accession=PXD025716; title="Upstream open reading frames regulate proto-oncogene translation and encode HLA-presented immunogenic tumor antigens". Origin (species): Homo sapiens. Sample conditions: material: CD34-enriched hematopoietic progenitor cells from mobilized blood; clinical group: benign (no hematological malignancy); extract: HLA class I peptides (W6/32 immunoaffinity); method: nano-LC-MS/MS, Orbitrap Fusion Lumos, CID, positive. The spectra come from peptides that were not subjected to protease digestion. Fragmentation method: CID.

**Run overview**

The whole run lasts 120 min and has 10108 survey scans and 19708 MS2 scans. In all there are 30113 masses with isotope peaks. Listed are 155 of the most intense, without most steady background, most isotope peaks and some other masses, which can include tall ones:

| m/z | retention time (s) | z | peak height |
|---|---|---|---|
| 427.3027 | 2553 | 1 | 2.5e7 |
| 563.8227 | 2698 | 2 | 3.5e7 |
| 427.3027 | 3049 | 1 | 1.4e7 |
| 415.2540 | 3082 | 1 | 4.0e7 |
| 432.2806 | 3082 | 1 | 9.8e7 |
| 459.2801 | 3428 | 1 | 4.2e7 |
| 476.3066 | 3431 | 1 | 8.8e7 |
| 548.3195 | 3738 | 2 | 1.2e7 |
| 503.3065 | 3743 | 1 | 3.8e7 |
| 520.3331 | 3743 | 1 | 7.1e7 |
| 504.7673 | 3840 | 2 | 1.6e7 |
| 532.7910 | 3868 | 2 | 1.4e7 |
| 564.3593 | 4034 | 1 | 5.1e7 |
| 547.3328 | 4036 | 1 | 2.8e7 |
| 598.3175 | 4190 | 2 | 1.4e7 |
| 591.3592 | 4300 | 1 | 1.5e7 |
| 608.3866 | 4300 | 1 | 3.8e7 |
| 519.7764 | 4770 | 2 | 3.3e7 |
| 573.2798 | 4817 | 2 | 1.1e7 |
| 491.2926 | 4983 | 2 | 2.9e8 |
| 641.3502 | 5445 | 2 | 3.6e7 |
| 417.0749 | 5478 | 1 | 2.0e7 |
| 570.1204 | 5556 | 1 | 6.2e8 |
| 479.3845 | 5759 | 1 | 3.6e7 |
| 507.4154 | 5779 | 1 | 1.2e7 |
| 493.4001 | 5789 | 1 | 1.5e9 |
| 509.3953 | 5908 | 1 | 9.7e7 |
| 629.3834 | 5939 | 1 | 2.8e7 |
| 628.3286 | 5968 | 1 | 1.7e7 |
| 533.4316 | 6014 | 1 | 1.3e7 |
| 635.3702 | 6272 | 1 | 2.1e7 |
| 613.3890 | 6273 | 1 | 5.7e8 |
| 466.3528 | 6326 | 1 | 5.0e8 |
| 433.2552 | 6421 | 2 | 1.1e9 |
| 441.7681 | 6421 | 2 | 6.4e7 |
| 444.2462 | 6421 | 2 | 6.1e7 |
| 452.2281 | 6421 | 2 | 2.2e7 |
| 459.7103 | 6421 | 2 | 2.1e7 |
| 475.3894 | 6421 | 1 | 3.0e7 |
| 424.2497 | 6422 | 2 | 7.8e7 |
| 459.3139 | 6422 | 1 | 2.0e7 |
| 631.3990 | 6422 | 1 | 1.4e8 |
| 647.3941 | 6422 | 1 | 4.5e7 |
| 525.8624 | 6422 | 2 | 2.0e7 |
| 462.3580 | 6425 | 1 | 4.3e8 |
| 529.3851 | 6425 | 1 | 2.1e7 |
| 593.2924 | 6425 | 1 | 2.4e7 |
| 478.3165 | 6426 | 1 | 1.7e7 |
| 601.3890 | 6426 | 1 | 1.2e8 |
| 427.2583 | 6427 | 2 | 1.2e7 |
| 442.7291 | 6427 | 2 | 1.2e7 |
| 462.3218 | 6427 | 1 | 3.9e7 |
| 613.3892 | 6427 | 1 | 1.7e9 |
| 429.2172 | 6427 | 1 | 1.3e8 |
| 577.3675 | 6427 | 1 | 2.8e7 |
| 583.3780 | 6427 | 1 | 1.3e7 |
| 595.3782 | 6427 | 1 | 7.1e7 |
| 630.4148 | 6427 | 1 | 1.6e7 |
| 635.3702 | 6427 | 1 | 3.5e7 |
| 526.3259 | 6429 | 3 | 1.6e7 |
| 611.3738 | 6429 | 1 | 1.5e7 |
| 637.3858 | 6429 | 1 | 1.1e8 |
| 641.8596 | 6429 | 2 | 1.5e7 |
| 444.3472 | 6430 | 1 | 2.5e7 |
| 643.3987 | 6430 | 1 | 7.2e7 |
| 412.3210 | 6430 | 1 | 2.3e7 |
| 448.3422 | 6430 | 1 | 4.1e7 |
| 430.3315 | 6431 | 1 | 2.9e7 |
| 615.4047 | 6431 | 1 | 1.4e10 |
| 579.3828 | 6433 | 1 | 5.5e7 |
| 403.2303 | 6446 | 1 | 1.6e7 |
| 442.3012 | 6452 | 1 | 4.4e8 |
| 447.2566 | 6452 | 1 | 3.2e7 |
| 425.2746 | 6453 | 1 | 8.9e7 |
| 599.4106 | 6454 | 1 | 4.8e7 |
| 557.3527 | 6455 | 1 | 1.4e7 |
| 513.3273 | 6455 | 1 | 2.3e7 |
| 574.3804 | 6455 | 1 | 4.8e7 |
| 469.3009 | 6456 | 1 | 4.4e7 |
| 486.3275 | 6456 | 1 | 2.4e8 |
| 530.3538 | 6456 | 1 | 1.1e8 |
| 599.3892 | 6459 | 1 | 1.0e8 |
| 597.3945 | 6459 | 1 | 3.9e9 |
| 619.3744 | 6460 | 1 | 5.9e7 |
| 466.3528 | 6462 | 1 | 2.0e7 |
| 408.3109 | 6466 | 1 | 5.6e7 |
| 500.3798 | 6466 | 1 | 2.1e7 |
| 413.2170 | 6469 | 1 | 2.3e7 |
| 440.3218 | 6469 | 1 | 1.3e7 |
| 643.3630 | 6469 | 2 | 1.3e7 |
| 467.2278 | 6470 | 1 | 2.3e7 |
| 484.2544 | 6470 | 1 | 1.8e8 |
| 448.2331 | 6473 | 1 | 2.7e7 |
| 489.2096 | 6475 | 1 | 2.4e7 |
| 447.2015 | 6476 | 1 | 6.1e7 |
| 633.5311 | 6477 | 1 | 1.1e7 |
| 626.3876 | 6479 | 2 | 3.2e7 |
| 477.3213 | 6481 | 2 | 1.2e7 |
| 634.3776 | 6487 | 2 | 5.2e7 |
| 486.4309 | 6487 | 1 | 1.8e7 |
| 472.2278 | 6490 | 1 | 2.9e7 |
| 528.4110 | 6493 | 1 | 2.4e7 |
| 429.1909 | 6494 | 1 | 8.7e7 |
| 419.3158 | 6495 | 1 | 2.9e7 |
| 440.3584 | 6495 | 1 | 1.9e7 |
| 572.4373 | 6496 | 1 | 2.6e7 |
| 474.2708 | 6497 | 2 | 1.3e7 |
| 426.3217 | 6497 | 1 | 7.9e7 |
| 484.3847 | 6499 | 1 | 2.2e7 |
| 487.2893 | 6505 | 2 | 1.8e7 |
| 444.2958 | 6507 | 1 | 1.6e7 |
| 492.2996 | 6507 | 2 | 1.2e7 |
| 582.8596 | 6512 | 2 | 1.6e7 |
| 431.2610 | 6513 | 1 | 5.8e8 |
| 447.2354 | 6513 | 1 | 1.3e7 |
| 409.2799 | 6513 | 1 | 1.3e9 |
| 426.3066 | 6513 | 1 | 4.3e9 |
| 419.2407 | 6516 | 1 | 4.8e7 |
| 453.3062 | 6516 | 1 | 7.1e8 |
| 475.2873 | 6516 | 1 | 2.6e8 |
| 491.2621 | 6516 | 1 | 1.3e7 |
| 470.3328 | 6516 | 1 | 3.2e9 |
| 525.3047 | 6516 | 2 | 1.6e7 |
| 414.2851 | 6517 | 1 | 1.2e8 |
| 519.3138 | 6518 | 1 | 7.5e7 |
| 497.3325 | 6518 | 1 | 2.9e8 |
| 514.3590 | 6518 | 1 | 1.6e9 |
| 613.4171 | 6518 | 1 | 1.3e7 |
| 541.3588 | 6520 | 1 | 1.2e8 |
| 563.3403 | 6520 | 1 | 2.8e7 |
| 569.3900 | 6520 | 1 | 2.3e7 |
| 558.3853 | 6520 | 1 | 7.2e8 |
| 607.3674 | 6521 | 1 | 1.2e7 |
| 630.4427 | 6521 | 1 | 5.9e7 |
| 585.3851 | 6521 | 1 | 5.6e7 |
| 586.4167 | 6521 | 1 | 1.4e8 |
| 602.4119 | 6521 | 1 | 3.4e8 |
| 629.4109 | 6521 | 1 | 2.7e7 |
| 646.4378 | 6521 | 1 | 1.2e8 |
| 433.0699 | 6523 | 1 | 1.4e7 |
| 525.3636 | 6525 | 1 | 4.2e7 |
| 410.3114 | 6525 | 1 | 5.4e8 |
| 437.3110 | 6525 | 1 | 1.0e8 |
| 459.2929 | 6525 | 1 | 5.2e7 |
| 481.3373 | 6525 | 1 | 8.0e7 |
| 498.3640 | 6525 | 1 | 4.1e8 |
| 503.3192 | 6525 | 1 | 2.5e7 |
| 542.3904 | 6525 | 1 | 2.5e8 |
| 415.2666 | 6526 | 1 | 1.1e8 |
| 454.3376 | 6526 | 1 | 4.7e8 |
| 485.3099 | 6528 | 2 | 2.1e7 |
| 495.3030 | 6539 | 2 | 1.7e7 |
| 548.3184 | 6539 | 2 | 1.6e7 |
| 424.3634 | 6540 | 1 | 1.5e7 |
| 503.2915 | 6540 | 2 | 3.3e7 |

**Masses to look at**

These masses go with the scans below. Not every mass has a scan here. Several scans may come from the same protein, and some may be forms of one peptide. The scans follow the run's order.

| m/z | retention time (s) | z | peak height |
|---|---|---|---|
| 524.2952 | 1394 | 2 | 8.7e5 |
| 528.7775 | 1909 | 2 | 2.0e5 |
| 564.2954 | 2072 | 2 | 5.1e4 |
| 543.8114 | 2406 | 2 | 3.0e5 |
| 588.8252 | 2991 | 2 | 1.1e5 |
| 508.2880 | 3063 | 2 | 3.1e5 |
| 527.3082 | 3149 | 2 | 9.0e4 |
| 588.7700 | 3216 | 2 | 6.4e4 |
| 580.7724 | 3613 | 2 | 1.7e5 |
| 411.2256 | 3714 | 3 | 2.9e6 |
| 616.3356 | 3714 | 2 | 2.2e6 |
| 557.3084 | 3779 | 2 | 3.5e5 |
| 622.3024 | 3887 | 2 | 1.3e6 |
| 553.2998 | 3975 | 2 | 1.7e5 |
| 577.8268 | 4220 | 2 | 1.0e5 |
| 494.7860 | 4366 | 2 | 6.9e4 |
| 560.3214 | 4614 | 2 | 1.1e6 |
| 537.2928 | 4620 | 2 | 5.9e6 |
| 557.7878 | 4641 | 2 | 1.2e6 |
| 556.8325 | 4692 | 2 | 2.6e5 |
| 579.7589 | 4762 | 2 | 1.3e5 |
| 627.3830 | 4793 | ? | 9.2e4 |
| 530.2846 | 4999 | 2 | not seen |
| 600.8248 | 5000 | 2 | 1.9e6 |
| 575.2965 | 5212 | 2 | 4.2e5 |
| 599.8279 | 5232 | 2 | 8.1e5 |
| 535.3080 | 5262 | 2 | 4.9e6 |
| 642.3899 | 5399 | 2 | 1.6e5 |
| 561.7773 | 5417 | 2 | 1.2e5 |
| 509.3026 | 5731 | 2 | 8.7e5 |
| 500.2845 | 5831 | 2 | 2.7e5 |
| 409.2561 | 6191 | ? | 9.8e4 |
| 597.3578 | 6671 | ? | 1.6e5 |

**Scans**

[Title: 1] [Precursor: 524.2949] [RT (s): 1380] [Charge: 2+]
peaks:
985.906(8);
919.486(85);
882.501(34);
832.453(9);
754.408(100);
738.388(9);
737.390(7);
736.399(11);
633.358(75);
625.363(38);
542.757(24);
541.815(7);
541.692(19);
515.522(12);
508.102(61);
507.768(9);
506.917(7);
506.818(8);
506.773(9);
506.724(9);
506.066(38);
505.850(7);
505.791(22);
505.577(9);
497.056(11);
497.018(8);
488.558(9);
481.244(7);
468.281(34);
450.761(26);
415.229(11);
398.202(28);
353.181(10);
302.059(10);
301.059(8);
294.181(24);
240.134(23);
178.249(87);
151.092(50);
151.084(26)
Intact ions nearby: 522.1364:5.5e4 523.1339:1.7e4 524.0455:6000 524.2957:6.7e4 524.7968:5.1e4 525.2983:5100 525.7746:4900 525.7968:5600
Labelled peaks:
  294.181 y2
  398.202 b4-NH3
  415.229 b4
  468.281 int. PIEK
  625.363 b6
  633.358 y5
  736.399 b7-H2O
  754.408 b7
  832.453 y7
  882.501 b8
  919.486 y8
Top candidate: KSAQPIEKF
Match confidence: confident
Alternative assignments: none close
Source protein: Cyclin-dependent kinase 6 (CDK6, Q00534)

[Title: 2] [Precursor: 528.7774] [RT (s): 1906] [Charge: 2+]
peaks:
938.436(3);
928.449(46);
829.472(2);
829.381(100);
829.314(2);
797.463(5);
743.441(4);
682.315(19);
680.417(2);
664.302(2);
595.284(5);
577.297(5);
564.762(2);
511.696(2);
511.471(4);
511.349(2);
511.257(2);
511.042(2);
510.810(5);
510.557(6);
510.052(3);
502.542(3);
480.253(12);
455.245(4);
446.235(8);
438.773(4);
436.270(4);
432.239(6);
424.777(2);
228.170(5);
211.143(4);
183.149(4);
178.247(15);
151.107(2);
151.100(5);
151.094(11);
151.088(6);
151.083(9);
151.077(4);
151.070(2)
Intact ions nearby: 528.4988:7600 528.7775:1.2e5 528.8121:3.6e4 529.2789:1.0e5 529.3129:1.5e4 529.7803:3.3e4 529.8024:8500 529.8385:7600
Labelled peaks:
  211.143 b2-NH3
  228.170 b2
  446.235 b8(2+)
  480.253 y4
  577.297 b5
  595.284 y5
  664.302 y6-H2O
  682.315 y6
  829.381 y7
  928.449 y8
Top candidate: KVFSDRSAF
Match confidence: confident
Alternative assignments: none close
Source protein: Zinc finger protein 616 (ZNF616, Q08AN1)

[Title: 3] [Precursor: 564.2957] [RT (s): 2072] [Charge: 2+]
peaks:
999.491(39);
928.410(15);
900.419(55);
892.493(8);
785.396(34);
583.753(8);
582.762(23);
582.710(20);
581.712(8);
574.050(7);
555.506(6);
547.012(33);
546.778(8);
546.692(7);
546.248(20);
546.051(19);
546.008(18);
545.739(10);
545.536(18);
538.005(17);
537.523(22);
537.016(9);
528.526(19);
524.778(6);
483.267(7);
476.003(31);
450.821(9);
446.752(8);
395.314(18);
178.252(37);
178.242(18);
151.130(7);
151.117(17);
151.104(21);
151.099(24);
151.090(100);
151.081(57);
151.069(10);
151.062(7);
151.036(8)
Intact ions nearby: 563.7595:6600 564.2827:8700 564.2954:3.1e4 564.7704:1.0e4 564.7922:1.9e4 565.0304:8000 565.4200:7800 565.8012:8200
Labelled peaks: nothing assigned
Top candidate: unidentified

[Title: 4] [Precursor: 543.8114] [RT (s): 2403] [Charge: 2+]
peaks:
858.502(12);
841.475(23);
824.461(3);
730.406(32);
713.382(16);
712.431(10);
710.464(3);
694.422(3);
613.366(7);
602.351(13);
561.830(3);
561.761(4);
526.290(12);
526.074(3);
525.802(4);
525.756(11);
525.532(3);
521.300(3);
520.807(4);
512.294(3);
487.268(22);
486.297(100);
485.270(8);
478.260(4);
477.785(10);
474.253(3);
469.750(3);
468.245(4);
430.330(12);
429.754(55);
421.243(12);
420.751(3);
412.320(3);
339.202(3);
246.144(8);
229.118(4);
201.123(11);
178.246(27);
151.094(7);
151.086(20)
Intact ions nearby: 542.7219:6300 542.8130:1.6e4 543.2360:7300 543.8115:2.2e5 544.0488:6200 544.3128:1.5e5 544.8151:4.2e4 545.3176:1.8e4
Labelled peaks:
  201.123 a2
  229.118 b2
  246.144 y2
  339.202 b3-H2O
  420.751 y7-H2O(2+)
  421.243 b7(2+)
  429.754 y7(2+)
  468.245 b4-NH3
  469.750 b8-NH3(2+)
  474.253 y4
  477.785 y8-NH3(2+)
  478.260 b8(2+)
  485.270 b4
  486.297 y8(2+)
  602.351 y5
  613.366 b5
  694.422 b6-H2O
  712.431 b6
  713.382 y6-NH3
  730.406 y6
  841.475 b7
  858.502 y7
Top candidate: DLKQKVENL
Match confidence: confident
Alternative assignments: none close
Source protein: General transcription factor II-I (GTF2I, P78347)

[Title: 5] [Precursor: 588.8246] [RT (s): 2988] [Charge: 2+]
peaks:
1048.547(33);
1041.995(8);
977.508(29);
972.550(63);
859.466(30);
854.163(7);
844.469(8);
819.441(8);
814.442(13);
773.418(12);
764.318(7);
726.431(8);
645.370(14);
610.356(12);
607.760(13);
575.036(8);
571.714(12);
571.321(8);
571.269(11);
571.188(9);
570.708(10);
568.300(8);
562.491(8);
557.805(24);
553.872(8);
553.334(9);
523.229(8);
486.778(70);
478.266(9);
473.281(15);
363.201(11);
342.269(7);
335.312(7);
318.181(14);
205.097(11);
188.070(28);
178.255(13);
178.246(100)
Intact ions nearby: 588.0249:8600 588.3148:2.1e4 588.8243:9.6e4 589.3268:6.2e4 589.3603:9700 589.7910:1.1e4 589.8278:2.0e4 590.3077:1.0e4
Labelled peaks:
  205.097 y1
  318.181 y2
  363.201 b3
  478.266 b9-NH3(2+)
  486.778 b9(2+)
  553.334 int. PKVDI
  645.370 b6
  726.431 b7-H2O
  814.442 y7
  859.466 b8
  972.550 b9
  977.508 y8
  1048.547 y9
Top candidate: KAYGPKVDIW
Match confidence: confident
Alternative assignments: none close
Source protein: Serine/threonine-protein kinase PAK 1 (PAK1, Q13153) (or a close relative)

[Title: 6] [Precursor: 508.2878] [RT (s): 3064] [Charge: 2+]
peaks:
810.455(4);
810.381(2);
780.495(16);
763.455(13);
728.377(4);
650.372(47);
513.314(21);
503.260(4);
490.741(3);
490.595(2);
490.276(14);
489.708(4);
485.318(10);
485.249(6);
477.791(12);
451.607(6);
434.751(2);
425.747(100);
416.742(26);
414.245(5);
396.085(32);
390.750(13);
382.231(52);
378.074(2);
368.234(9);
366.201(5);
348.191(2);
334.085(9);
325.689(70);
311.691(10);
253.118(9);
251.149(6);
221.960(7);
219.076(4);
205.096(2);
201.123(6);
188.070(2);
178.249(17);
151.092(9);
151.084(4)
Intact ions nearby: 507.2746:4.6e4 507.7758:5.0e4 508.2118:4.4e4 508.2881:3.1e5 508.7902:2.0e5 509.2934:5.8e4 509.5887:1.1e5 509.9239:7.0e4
Labelled peaks:
  201.123 int. SL
  251.149 int. HL
  253.118 y2
  325.689 b6(2+)
  348.191 y3-H2O
  366.201 y3
  382.231 b7(2+)
  414.245 b4
  416.742 b8-H2O(2+)
  425.747 b8(2+)
  485.249 y4-H2O
  485.318 a5
  503.260 y4
  513.314 b5
  650.372 b6
  763.455 b7
Top candidate: RSLGVHLSF
Match confidence: confident
Alternative assignments: none close
Source protein: ADP-ribosylation factor GTPase-activating protein 3 (ARFGAP3, Q9NP61) (or a close relative)

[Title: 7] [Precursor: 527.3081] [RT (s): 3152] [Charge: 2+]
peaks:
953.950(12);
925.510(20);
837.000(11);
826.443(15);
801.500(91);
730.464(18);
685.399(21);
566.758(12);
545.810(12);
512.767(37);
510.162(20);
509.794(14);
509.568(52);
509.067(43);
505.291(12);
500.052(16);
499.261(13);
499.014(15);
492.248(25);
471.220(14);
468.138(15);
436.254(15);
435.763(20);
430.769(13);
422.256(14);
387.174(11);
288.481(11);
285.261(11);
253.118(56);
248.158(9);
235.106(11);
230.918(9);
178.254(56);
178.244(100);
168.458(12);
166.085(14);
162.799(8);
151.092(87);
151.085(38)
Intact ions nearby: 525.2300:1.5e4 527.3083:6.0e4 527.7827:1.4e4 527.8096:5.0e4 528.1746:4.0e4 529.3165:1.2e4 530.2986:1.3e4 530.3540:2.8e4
Labelled peaks:
  166.085 y1
  235.106 y2-H2O
  253.118 y2
  435.763 b8-H2O(2+)
  436.254 b8-NH3(2+)
  471.220 y4
  730.464 b6
  801.500 b7
  826.443 y7
  925.510 y8
Top candidate: KVKNLFASF
Match confidence: confident
Alternative assignments: none close
Source protein: E3 SUMO-protein ligase RanBP2 (RANBP2, P49792)

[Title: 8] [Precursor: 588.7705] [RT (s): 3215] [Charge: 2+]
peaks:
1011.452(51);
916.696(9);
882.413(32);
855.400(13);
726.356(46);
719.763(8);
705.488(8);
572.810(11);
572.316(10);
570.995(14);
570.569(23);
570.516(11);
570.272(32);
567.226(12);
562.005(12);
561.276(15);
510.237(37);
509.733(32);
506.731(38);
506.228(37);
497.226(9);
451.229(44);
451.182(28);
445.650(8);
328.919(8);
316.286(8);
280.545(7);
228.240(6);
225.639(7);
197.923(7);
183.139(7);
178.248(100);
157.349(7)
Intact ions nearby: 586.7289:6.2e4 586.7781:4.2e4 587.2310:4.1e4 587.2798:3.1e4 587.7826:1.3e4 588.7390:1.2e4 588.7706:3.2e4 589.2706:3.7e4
Labelled peaks:
  451.182 b4
  451.229 y3
  497.226 b8-H2O(2+)
  506.228 b8(2+)
  506.731 b8(2+) isotope
  509.733 y7(2+)
  510.237 y7(2+) isotope
  561.276 y4-H2O
  726.356 y5
  855.400 y6
  882.413 b7
  1011.452 b8
Top candidate: ASYEFQREF
Match confidence: confident
Alternative assignments: none close
Source protein: m-AAA protease-interacting protein 1, mitochondrial (MAIP1, Q8WWC4)

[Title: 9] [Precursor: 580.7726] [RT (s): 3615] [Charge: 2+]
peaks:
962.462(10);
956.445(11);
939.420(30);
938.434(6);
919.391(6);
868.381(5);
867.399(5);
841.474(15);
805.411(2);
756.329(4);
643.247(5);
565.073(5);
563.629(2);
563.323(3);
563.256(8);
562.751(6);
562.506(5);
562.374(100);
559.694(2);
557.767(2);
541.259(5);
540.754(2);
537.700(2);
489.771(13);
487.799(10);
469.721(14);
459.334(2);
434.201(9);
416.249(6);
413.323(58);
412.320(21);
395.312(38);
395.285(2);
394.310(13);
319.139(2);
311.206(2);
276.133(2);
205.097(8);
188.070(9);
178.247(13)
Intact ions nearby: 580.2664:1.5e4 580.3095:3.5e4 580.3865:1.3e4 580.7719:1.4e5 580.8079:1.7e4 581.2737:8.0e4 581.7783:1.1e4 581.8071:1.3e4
Labelled peaks:
  205.097 y1
  276.133 y2
  434.201 b7-H2O(2+)
  469.721 b8-H2O(2+)
  643.247 y5
  756.329 y6
  867.399 b7-H2O
  868.381 b7-NH3
  919.391 y7
  938.434 b8-H2O
  939.420 b8-NH3
  956.445 b8
Top candidate: QLYLHDDAW
Match confidence: confident
Alternative assignments: none close
Source protein: DNA methyltransferase 1-associated protein 1 (DMAP1, Q9NPF5)

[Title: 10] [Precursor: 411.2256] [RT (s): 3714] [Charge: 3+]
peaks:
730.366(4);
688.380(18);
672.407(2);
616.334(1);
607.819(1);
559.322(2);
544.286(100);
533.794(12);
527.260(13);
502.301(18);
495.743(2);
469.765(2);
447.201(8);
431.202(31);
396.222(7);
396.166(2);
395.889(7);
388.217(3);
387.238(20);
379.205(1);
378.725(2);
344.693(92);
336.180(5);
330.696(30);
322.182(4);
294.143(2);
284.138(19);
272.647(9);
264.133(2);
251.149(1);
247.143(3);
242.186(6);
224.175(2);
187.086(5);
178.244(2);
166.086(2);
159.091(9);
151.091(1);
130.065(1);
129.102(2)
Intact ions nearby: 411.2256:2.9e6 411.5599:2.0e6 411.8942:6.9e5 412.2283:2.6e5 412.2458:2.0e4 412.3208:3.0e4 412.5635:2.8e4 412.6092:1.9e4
Labelled peaks:
  159.091 immonium W
  166.086 y1
  224.175 b2-H2O
  242.186 b2
  251.149 int. IH
  264.133 y4-NH3(2+)
  272.647 y4(2+)
  284.138 int. PW
  294.143 y2
  336.180 b5-NH3(2+)
  344.693 b5(2+)
  379.205 int. IHQ
  387.238 b3-H2O
  388.217 b3-NH3
  431.202 y3
  447.201 int. YPW
  469.765 b7(2+)
  495.743 y7(2+)
  502.301 b4
  527.260 y4-NH3
  533.794 b8(2+)
  544.286 y4
  616.334 p(2+)
  688.380 b5
  730.366 y5
Top candidate: KLYPWIHQF
Match confidence: confident
Alternative assignments: none close
Source protein: Carnosine N-methyltransferase (CARNMT1, Q8N4J0)

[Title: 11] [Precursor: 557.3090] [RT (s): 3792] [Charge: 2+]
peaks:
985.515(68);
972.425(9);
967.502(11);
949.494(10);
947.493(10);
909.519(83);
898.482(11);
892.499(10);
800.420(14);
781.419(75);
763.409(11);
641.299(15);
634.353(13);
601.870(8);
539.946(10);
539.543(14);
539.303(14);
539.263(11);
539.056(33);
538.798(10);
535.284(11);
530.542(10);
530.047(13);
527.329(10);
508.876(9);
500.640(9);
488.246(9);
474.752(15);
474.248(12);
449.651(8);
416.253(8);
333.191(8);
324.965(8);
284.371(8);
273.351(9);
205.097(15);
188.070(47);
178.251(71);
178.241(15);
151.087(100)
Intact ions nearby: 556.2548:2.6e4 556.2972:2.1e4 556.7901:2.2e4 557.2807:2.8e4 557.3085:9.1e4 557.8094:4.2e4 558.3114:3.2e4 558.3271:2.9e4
Labelled peaks:
  205.097 y1
  333.191 y2
  416.253 b4
  634.353 b6
  763.409 b7-H2O
  781.419 b7
  892.499 b8-NH3
  898.482 y7
  909.519 b8
  967.502 y8-H2O
  985.515 y8
Top candidate: KSVTAFFKW
Match confidence: confident
Alternative assignments: none close
Source protein: Eukaryotic translation initiation factor 4 gamma 1 (EIF4G1, Q04637)

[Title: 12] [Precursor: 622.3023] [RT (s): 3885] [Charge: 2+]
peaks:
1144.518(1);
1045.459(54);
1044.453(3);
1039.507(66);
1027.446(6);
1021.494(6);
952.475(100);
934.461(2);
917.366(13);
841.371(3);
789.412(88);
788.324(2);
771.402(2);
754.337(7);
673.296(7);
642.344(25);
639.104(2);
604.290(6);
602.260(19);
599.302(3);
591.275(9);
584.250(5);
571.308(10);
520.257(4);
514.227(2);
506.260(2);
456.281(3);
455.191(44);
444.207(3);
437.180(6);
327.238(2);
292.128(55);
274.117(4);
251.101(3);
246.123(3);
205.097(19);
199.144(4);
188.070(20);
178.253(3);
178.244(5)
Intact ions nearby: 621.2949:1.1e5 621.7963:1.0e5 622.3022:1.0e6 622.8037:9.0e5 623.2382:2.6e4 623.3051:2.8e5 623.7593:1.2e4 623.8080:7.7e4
Labelled peaks:
  199.144 b2
  205.097 y1
  251.101 int. YS
  274.117 y2-H2O
  292.128 y2
  327.238 b3
  437.180 y3-H2O
  444.207 int. KEDA
  455.191 y3
  456.281 b4
  514.227 y8-H2O(2+)
  520.257 b9(2+)
  571.308 b5
  584.250 y4-H2O
  602.260 y4
  642.344 b6
  673.296 y5
  771.402 b7-H2O
  788.324 y6
  789.412 b7
  917.366 y7
  934.461 b8-H2O
  952.475 b8
  1021.494 b9-H2O
  1027.446 y8-H2O
  1039.507 b9
  1045.459 y8
  1144.518 y9
Top candidate: VVKEDAFYSW
Match confidence: confident
Alternative assignments: none close
Source protein: Eukaryotic translation initiation factor 4 gamma 1 (EIF4G1, Q04637)

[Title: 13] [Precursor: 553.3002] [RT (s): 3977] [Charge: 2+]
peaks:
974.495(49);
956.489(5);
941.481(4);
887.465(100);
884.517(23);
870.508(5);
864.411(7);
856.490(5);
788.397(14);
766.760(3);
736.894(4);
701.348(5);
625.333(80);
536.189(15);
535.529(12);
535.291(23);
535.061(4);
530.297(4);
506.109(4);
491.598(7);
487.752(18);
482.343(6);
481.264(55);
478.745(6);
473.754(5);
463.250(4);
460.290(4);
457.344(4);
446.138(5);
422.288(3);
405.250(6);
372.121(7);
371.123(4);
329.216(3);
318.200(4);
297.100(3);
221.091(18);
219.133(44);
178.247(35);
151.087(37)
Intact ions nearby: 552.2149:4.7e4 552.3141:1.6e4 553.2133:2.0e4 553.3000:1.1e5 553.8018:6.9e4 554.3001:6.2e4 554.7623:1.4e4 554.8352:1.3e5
Labelled peaks:
  219.133 y2
  221.091 int. YG
  318.200 y3
  405.250 b3
  463.250 y4-H2O
  478.745 b8-H2O(2+)
  481.264 y4
  487.752 b8(2+)
  625.333 b5
  701.348 y6
  788.397 b6
  864.411 y7
  887.465 b7
  956.489 b8-H2O
  974.495 b8
Top candidate: KLYGYYVSI
Match confidence: confident
Alternative assignments: none close
Source protein: Inositol polyphosphate 5-phosphatase K (INPP5K, Q9BT40)

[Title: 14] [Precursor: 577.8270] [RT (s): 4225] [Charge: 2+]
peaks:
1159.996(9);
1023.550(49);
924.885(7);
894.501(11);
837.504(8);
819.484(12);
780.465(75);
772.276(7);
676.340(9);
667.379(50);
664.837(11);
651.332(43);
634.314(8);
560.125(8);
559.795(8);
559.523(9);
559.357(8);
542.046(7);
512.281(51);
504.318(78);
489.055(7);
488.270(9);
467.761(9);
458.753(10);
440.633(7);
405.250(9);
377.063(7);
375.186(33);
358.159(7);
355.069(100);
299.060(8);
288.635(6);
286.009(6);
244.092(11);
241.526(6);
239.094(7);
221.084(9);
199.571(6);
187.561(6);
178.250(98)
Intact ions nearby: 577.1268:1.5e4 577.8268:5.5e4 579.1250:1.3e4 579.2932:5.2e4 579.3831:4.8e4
Labelled peaks:
  244.092 int. NE
  358.159 y3-NH3
  375.186 y3
  405.250 b3
  488.270 y4
  504.318 b4
  512.281 b8(2+)
  634.314 y5-NH3
  651.332 y5
  667.379 b5
  780.465 b6
  894.501 b7
  1023.550 b8
Top candidate: KLYVYINEL
Match confidence: confident
Alternative assignments: none close
Source protein: Death domain-associated protein 6 (DAXX, Q9UER7)

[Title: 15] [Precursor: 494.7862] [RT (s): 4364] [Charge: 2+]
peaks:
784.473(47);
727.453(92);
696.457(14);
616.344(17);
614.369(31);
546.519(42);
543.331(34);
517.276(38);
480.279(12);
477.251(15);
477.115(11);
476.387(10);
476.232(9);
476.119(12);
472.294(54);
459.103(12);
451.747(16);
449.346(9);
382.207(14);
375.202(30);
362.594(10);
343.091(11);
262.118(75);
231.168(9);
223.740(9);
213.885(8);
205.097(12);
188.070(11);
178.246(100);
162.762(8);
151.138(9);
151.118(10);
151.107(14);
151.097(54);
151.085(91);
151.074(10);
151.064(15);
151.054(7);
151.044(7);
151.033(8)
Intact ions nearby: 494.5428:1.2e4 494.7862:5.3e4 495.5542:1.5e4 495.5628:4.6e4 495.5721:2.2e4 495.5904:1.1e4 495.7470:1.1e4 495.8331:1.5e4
Labelled peaks:
  205.097 y1
  262.118 y2
  375.202 y3
  472.294 b4
  517.276 y5
  543.331 b5
  614.369 b6
  616.344 y6
  727.453 b7
  784.473 b8
Top candidate: KIMVAALGW
Match confidence: confident
Alternative assignments: none close
Source protein: BOS complex subunit TMEM147 (TMEM147, Q9BVK8)

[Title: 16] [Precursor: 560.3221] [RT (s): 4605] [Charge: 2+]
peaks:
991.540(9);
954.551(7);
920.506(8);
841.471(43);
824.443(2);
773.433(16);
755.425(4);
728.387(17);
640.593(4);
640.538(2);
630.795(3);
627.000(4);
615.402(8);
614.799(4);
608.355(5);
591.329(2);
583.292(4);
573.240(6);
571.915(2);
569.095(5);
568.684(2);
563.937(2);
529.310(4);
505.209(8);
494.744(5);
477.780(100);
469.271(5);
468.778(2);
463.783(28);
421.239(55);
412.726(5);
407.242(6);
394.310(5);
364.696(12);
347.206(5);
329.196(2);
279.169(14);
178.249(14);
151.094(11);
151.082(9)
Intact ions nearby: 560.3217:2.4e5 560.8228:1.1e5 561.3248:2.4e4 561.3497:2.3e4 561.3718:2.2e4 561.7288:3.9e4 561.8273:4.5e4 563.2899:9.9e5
Labelled peaks:
  279.169 y2
  329.196 b3-H2O
  347.206 b3
  364.696 b6(2+)
  412.726 b7-NH3(2+)
  421.239 b7(2+)
  468.778 b8-H2O(2+)
  469.271 b8-NH3(2+)
  477.780 b8(2+)
  529.310 y4
  591.329 b5
  608.355 int. PFHII
  728.387 b6
  773.433 y6
  824.443 b7-NH3
  841.471 b7
  920.506 y7
  954.551 b8
  991.540 y8
Top candidate: KAFPFHIIF
Match confidence: confident
Alternative assignments: none close
Source protein: Guanylate cyclase soluble subunit beta-1 (GUCY1B1, Q02153)

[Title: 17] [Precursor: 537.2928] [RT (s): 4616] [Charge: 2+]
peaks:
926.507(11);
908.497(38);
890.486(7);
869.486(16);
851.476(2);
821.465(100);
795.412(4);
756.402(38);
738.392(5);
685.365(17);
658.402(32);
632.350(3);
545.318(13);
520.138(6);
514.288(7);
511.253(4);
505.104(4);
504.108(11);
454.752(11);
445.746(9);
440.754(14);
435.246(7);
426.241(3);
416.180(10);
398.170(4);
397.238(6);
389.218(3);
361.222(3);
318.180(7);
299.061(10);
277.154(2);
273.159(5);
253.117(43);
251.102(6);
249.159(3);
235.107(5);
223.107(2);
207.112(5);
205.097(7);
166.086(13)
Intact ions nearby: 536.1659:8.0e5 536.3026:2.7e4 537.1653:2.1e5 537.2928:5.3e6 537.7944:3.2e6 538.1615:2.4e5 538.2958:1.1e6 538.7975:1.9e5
Labelled peaks:
  166.086 y1
  205.097 b2
  223.107 int. YS-CO
  235.107 y2-H2O
  249.159 int. IY-CO
  251.102 int. YS
  253.117 y2
  277.154 int. IY
  318.180 b3
  361.222 a4
  389.218 b4
  398.170 y3-H2O
  416.180 y3
  426.241 y7-H2O(2+)
  435.246 y7(2+)
  445.746 b8-H2O(2+)
  454.752 b8(2+)
  511.253 y4-H2O
  545.318 b5
  658.402 b6
  685.365 y5
  738.392 y6-H2O
  756.402 y6
  821.465 b7
  851.476 y7-H2O
  869.486 y7
  890.486 b8-H2O
  908.497 b8
  926.507 y8
Top candidate: FGLARIYSF
Match confidence: confident
Alternative assignments: none close
Source protein: Cyclin-dependent kinase 6 (CDK6, Q00534)

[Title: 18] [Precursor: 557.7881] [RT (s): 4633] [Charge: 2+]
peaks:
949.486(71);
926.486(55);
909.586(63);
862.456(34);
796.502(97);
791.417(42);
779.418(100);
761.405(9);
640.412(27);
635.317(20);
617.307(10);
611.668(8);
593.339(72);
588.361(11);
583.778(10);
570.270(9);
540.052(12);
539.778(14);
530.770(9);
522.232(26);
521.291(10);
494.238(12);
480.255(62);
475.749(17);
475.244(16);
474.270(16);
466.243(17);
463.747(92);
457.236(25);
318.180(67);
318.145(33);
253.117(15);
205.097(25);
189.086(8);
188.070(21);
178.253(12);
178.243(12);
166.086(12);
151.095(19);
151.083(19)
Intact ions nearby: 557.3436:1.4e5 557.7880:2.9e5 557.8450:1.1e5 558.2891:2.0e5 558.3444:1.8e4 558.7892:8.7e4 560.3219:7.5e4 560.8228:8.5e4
Labelled peaks:
  166.086 y1
  189.086 b2
  253.117 y2
  318.145 b3-H2O
  463.747 y7(2+)
  466.243 b8-H2O(2+)
  475.244 b8(2+)
  475.749 b8(2+) isotope
  480.255 y4
  494.238 a4
  522.232 b4
  593.339 y5
  617.307 b5-H2O
  635.317 b5
  761.405 y6-H2O
  779.418 y6
  791.417 b6
  862.456 b7
  926.486 y7
  949.486 b8
Top candidate: STFWLRASF
Match confidence: confident
Alternative assignments: none close
Source protein: Mitochondrial Rho GTPase 1 (RHOT1, Q8IXI2)
Probably co-isolated: VTARLVGVLW (2+, m/z 557.34): y1 205.097, y2 318.180, y4 474.270, b6 640.412, b8 796.502, b9 909.586

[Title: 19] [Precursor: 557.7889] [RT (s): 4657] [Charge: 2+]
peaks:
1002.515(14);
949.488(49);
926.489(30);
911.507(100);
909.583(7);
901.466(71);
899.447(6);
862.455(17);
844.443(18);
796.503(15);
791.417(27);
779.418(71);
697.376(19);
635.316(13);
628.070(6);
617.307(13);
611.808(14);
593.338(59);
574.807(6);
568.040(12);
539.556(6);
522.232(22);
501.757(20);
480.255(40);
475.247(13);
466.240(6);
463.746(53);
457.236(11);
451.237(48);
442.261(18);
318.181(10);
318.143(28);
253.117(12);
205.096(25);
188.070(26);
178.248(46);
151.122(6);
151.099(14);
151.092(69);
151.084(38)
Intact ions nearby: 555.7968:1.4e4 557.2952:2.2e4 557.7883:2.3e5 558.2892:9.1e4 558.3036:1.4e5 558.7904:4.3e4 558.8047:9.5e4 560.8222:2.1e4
Same precursor as scan 18 and at about the same time. Shared peaks include that scan's b8, b8(2+), y2, y4, y5, y6, y7 and y7(2+).
Labelled peaks:
  253.117 y2
  318.143 b3-H2O
  463.746 y7(2+)
  466.240 b8-H2O(2+)
  475.247 b8(2+)
  480.255 y4
  522.232 b4
  593.338 y5
  617.307 b5-H2O
  635.316 b5
  779.418 y6
  791.417 b6
  844.443 b7-H2O
  862.455 b7
  926.489 y7
  949.488 b8
Top candidate: STFWLRASF
Match confidence: confident
Alternative assignments: none close
Source protein: Mitochondrial Rho GTPase 1 (RHOT1, Q8IXI2)

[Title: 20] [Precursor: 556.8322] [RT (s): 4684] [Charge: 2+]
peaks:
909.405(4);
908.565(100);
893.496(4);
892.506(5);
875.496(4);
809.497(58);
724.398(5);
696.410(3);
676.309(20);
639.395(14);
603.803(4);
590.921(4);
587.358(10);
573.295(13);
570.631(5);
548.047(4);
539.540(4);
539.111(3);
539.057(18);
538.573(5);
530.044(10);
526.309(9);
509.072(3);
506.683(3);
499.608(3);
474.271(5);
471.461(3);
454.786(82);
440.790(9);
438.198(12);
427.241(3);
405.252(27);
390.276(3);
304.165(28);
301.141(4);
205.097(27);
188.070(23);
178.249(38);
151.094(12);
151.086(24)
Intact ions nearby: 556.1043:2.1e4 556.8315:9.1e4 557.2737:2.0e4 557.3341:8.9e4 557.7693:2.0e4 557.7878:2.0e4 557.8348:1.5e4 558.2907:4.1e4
Labelled peaks:
  205.097 y1
  304.165 y2
  405.252 b8(2+)
  427.241 b4
  454.786 b9(2+)
  474.271 y4
  526.309 b5
  587.358 y5
  639.395 b6
  696.410 b7
  809.497 b8
  908.565 b9
Top candidate: RQAAVLGLVW
Match confidence: confident
Alternative assignments: none close
Source protein: Transmembrane channel-like protein 6 (TMC6, Q7Z403)

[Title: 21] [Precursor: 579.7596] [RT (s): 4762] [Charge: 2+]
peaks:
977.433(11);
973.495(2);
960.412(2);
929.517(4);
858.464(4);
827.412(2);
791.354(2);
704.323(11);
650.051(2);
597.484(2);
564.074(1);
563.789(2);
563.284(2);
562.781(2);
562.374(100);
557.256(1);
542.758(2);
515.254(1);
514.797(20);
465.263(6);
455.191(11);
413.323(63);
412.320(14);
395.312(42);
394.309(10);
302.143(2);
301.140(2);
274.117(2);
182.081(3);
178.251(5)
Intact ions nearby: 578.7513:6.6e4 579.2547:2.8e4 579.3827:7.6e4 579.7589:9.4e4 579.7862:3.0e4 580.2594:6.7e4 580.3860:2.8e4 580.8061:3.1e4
Labelled peaks:
  182.081 y1
  455.191 y3
  557.256 b5
  704.323 b6
  791.354 b7
  960.412 b8-NH3
  977.433 b8
Top candidate: VVDENFSWY
Match confidence: probable
Alternative assignments: none close
Source protein: Ceruloplasmin (CP, P00450)

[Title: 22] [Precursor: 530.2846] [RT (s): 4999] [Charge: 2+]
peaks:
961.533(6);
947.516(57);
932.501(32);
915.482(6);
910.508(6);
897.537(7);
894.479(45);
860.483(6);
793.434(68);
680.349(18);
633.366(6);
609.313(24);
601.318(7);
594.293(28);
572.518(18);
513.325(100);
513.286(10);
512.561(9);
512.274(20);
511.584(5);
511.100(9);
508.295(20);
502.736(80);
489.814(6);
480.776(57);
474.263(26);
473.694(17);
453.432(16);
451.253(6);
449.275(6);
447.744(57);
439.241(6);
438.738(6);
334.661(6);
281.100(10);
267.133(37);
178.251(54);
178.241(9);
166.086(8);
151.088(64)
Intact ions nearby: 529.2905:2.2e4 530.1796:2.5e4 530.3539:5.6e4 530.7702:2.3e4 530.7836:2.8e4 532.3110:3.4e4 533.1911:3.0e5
Labelled peaks:
  166.086 y1
  267.133 y2
  438.738 b8-H2O(2+)
  439.241 b8-H2O(2+) isotope
  447.744 b8(2+)
  451.253 y4
  609.313 b5
  680.349 b6
  793.434 b7
  894.479 b8
Top candidate: RTFGFALTF
Match confidence: confident
Alternative assignments: none close
Source protein: DENN domain-containing protein 5A (DENND5A, Q6IQ26)

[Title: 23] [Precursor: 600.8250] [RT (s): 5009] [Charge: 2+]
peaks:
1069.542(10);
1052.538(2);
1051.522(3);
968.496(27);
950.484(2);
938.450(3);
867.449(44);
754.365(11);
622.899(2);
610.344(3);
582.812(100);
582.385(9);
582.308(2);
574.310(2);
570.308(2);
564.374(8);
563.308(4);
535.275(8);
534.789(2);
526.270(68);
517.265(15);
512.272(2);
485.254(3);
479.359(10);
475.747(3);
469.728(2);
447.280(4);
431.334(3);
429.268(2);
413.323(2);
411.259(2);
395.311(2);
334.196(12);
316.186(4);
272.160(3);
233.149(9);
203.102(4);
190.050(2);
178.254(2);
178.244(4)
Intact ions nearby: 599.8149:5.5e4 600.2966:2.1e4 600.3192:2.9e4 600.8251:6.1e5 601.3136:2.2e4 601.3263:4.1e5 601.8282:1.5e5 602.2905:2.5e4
Labelled peaks:
  203.102 int. TT
  233.149 y2
  316.186 y3-H2O
  334.196 y3
  429.268 y4-H2O
  447.280 y4
  475.747 b7-H2O(2+)
  526.270 b8-H2O(2+)
  535.275 b8(2+)
  610.344 y5
  754.365 b5
  867.449 b6
  950.484 b7-H2O
  968.496 b7
  1069.542 b8
Top candidate: RTWFYITTI
Match confidence: confident
Alternative assignments: none close
Source protein: DENN domain-containing protein 10 (DENND10, Q8TCE6)

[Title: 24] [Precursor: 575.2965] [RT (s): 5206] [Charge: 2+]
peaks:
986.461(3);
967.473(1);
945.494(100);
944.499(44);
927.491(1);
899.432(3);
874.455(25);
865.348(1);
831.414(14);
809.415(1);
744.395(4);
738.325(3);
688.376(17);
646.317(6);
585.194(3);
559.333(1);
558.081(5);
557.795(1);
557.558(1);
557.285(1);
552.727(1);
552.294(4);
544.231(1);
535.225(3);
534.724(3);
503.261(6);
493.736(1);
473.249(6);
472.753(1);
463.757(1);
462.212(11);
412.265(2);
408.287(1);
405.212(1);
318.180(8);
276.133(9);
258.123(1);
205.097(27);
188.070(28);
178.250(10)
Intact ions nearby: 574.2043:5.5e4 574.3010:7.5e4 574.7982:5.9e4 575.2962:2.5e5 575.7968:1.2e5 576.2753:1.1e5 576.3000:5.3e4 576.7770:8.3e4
Labelled peaks:
  205.097 y1
  258.123 y2-H2O
  276.133 y2
  412.265 b4
  462.212 y3
  473.249 b8(2+)
  559.333 b5
  688.376 b6
  738.325 y5
  874.455 b7
  945.494 b8
Top candidate: AALRFEWAW
Match confidence: confident
Alternative assignments: none close
Source protein: Structure-specific endonuclease subunit SLX1 (SLX1A, Q9BQ83)

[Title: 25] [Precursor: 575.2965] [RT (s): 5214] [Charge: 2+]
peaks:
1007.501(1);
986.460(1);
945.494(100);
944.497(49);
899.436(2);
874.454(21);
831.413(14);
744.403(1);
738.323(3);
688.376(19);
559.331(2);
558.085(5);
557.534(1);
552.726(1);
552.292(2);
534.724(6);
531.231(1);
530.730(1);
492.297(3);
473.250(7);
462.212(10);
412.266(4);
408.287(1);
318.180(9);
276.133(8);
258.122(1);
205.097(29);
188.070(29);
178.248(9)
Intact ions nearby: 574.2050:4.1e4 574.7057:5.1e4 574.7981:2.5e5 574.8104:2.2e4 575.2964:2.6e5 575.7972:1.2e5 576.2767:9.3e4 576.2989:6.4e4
The same precursor as scan 24 and at about the same time. The peaks in common include scan 24's b6, b7, b8, b8(2+), y1, y2, y3 and y5.
Labelled peaks:
  205.097 y1
  258.122 y2-H2O
  276.133 y2
  412.266 b4
  462.212 y3
  473.250 b8(2+)
  559.331 b5
  688.376 b6
  738.323 y5
  874.454 b7
  945.494 b8
  1007.501 y7
Top candidate: AALRFEWAW
Match confidence: confident
Alternative assignments: none close
Source protein: Structure-specific endonuclease subunit SLX1 (SLX1A, Q9BQ83)

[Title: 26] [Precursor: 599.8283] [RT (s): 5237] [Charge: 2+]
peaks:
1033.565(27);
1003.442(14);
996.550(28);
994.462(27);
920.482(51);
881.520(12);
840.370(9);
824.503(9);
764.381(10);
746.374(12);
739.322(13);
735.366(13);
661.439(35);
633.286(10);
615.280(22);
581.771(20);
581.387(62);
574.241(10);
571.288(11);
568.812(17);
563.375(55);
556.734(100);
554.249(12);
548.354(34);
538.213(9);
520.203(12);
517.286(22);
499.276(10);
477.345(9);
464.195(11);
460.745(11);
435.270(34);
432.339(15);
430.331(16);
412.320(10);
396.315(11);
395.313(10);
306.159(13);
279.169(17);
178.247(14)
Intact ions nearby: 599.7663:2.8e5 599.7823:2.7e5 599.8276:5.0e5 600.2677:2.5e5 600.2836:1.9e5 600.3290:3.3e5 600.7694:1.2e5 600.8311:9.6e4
Labelled peaks:
  279.169 y2
  435.270 y3
  460.745 b8(2+)
  517.286 b9(2+)
  520.203 b5-H2O
  538.213 b5
  548.354 y4
  633.286 b6-H2O
  661.439 y5
  746.374 b7-H2O
  764.381 b7
  824.503 y6
  881.520 y7
  920.482 b8
  996.550 y8
  1033.565 b9
Top candidate: TTDGYLLRLF
Match confidence: confident
Alternative assignments: none close
Source protein: Small ribosomal subunit protein eS1 (RPS3A, P61247)
Probably co-isolated: ASLSTFQQMW (2+, m/z 599.78): y3 464.195, b7 735.366, y5 739.322, y6 840.370, b9 994.462

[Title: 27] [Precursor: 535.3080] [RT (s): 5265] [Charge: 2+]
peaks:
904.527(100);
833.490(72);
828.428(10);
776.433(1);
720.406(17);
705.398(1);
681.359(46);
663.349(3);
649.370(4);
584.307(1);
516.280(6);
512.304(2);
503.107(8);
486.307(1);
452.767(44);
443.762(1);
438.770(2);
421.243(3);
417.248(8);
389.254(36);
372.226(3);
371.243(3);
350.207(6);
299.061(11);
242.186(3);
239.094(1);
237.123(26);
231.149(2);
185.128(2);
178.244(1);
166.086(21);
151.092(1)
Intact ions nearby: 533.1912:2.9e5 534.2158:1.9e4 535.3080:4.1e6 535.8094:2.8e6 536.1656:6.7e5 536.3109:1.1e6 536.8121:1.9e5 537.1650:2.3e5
Labelled peaks:
  166.086 y1
  185.128 int. AL
  237.123 y2
  242.186 b2
  350.207 y3
  371.243 b3-H2O
  372.226 b3-NH3
  389.254 b3
  417.248 b7(2+)
  421.243 y4
  443.762 b8-H2O(2+)
  452.767 b8(2+)
  486.307 b4
  516.280 int. PYALA
  584.307 y5
  649.370 b5
  681.359 y6
  720.406 b6
  828.428 y7
  833.490 b7
  904.527 b8
Top candidate: KLFPYALAF
Match confidence: confident
Alternative assignments: none close
Source protein: N-alpha-acetyltransferase 15, NatA auxiliary subunit (NAA15, Q9BXJ9)

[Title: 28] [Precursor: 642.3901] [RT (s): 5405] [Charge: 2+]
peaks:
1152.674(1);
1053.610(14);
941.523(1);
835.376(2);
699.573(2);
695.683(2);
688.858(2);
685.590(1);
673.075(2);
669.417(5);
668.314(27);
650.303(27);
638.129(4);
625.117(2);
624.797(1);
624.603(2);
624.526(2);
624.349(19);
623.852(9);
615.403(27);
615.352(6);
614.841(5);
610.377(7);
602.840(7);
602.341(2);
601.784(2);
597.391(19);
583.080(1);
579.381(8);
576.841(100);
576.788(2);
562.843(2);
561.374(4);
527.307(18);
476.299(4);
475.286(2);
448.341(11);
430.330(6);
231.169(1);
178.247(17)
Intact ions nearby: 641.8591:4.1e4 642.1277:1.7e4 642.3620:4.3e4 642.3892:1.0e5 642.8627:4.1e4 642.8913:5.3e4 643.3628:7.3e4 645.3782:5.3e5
Labelled peaks:
  231.169 y2
  527.307 b9(2+)
  576.841 b10(2+)
  669.417 y6
  1053.610 b9
  1152.674 b10
Top candidate: RVYPVPDLLVI
Match confidence: probable
Alternative assignments: none close
Source protein: DNA polymerase epsilon subunit 2 (POLE2, P56282)

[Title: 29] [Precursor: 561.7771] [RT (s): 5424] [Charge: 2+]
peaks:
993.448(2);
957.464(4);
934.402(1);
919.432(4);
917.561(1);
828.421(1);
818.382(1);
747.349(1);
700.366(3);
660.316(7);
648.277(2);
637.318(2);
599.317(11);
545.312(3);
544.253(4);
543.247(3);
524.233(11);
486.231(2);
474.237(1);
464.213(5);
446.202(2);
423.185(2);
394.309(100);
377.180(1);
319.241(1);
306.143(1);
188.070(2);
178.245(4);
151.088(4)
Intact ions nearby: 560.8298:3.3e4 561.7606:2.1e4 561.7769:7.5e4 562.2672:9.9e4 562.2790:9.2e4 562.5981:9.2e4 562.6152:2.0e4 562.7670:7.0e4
Labelled peaks:
  423.185 y4
  486.231 b4
  524.233 y5
  599.317 b5
  637.318 y6
  700.366 b6
  828.421 b8
  957.464 b9
Top candidate: AVWEITGAEF
Match confidence: confident
Alternative assignments: none close
Source protein: DNA ligase 3 (LIG3, P49916)
Probably co-isolated: QTLMWSATW (2+, m/z 562.27): y2 306.143, y3 377.180, y4 464.213, b4 474.237, b5 660.316, b6 747.349, b7 818.382, b8 919.432

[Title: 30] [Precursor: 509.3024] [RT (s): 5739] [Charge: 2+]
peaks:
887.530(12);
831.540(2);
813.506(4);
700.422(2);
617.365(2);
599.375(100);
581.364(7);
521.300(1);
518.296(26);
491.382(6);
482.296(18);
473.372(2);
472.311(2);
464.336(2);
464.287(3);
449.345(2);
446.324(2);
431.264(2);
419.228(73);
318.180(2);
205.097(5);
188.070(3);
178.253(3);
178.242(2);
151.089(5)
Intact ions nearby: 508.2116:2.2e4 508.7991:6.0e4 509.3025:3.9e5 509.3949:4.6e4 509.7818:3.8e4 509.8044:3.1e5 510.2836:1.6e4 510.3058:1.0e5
Labelled peaks:
  205.097 y1
  318.180 y2
  419.228 y3
  482.296 b5-H2O
  518.296 y4
  581.364 b6-H2O
  599.375 b6
  617.365 y5
  700.422 b7
  813.506 b8
Top candidate: LTSVVVTLW
Match confidence: confident
Alternative assignments: none close
Source protein: Cyclin-dependent kinase 6 (CDK6, Q00534)

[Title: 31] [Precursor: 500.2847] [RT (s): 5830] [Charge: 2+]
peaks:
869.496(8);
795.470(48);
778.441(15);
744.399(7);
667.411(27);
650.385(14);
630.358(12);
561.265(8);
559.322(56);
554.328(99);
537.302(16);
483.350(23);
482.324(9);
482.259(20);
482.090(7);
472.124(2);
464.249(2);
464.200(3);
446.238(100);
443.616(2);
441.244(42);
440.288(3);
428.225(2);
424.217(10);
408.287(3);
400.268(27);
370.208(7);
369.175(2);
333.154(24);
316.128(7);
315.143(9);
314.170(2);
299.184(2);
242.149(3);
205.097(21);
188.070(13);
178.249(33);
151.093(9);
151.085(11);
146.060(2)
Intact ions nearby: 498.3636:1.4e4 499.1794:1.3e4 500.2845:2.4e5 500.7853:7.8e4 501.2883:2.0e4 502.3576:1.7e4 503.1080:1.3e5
Labelled peaks:
  205.097 y1
  242.149 int. LQ
  315.143 y2-H2O
  316.128 y2-NH3
  333.154 y2
  370.208 b4
  424.217 b5-NH3
  428.225 y3-H2O
  441.244 b5
  446.238 y3
  537.302 b6-NH3
  554.328 b6
  559.322 y4
  630.358 y5
  650.385 b7-NH3
  667.411 b7
  744.399 y6
  778.441 b8-NH3
  795.470 b8
Top candidate: AALNALLQW
Match confidence: confident
Alternative assignments: none close
Source protein: 3 beta-hydroxysteroid dehydrogenase type 7 (HSD3B7, Q9H2F3)

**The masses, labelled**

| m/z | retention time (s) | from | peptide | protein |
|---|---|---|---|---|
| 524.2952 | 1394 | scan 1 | KSAQPIEKF | CDK6 |
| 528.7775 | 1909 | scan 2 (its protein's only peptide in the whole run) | KVFSDRSAF | ZNF616 (rests on one peptide) |
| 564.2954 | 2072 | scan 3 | unknown | - |
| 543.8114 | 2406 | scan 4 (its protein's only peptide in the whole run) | DLKQKVENL | GTF2I (rests on one peptide) |
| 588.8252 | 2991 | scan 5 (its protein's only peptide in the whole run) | KAYGPKVDIW | PAK1 (or a close relative) (rests on one peptide) |
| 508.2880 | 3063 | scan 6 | RSLGVHLSF | ARFGAP3 (or a close relative) |
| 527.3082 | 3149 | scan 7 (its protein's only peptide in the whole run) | KVKNLFASF | RANBP2 (rests on one peptide) |
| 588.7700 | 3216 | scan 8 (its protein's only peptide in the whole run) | ASYEFQREF | MAIP1 (rests on one peptide) |
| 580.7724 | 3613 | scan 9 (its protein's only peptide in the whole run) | QLYLHDDAW | DMAP1 (rests on one peptide) |
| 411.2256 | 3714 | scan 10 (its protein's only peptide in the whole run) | KLYPWIHQF | CARNMT1 (rests on one peptide) |
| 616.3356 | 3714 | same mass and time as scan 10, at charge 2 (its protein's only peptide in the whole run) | KLYPWIHQF | CARNMT1 (rests on one peptide) |
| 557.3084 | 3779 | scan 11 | KSVTAFFKW | EIF4G1 |
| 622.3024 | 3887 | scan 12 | VVKEDAFYSW | EIF4G1 |
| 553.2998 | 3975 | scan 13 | KLYGYYVSI | INPP5K |
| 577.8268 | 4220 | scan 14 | KLYVYINEL | DAXX |
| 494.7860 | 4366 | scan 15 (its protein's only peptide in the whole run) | KIMVAALGW | TMEM147 (rests on one peptide) |
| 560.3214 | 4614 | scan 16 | KAFPFHIIF | GUCY1B1 |
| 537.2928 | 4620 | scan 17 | FGLARIYSF | CDK6 |
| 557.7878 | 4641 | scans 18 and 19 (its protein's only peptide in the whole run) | STFWLRASF | RHOT1 (rests on one peptide) |
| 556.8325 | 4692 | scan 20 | RQAAVLGLVW | TMC6 |
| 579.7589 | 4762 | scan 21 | VVDENFSWY | CP |
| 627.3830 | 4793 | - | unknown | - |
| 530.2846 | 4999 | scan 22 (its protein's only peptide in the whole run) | RTFGFALTF | DENND5A (rests on one peptide) |
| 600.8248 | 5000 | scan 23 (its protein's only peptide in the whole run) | RTWFYITTI | DENND10 (rests on one peptide) |
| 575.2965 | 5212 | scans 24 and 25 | AALRFEWAW | SLX1A |
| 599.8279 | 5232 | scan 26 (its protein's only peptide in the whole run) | TTDGYLLRLF | RPS3A (rests on one peptide) |
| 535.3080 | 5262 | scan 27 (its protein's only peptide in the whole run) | KLFPYALAF | NAA15 (rests on one peptide) |
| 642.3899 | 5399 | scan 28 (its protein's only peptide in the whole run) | RVYPVPDLLVI | POLE2 (rests on one peptide) |
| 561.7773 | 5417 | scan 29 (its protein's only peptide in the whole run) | AVWEITGAEF | LIG3 (rests on one peptide) |
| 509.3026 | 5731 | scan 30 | LTSVVVTLW | CDK6 |
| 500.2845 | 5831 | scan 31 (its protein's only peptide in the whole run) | AALNALLQW | HSD3B7 (rests on one peptide) |
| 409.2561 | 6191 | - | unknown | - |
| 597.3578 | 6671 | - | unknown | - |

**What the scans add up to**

- Scans 1, 17 and 30: 3 peptides of Cyclin-dependent kinase 6 (CDK6, Q00534). These scans cover residues 164-172, 176-184 and 257-265 of its 326 residues.
- Scans 11 and 12: 2 peptides of Eukaryotic translation initiation factor 4 gamma 1 (EIF4G1, Q04637). These scans cover residues 1554-1563 and 1580-1588 of its 1599 residues.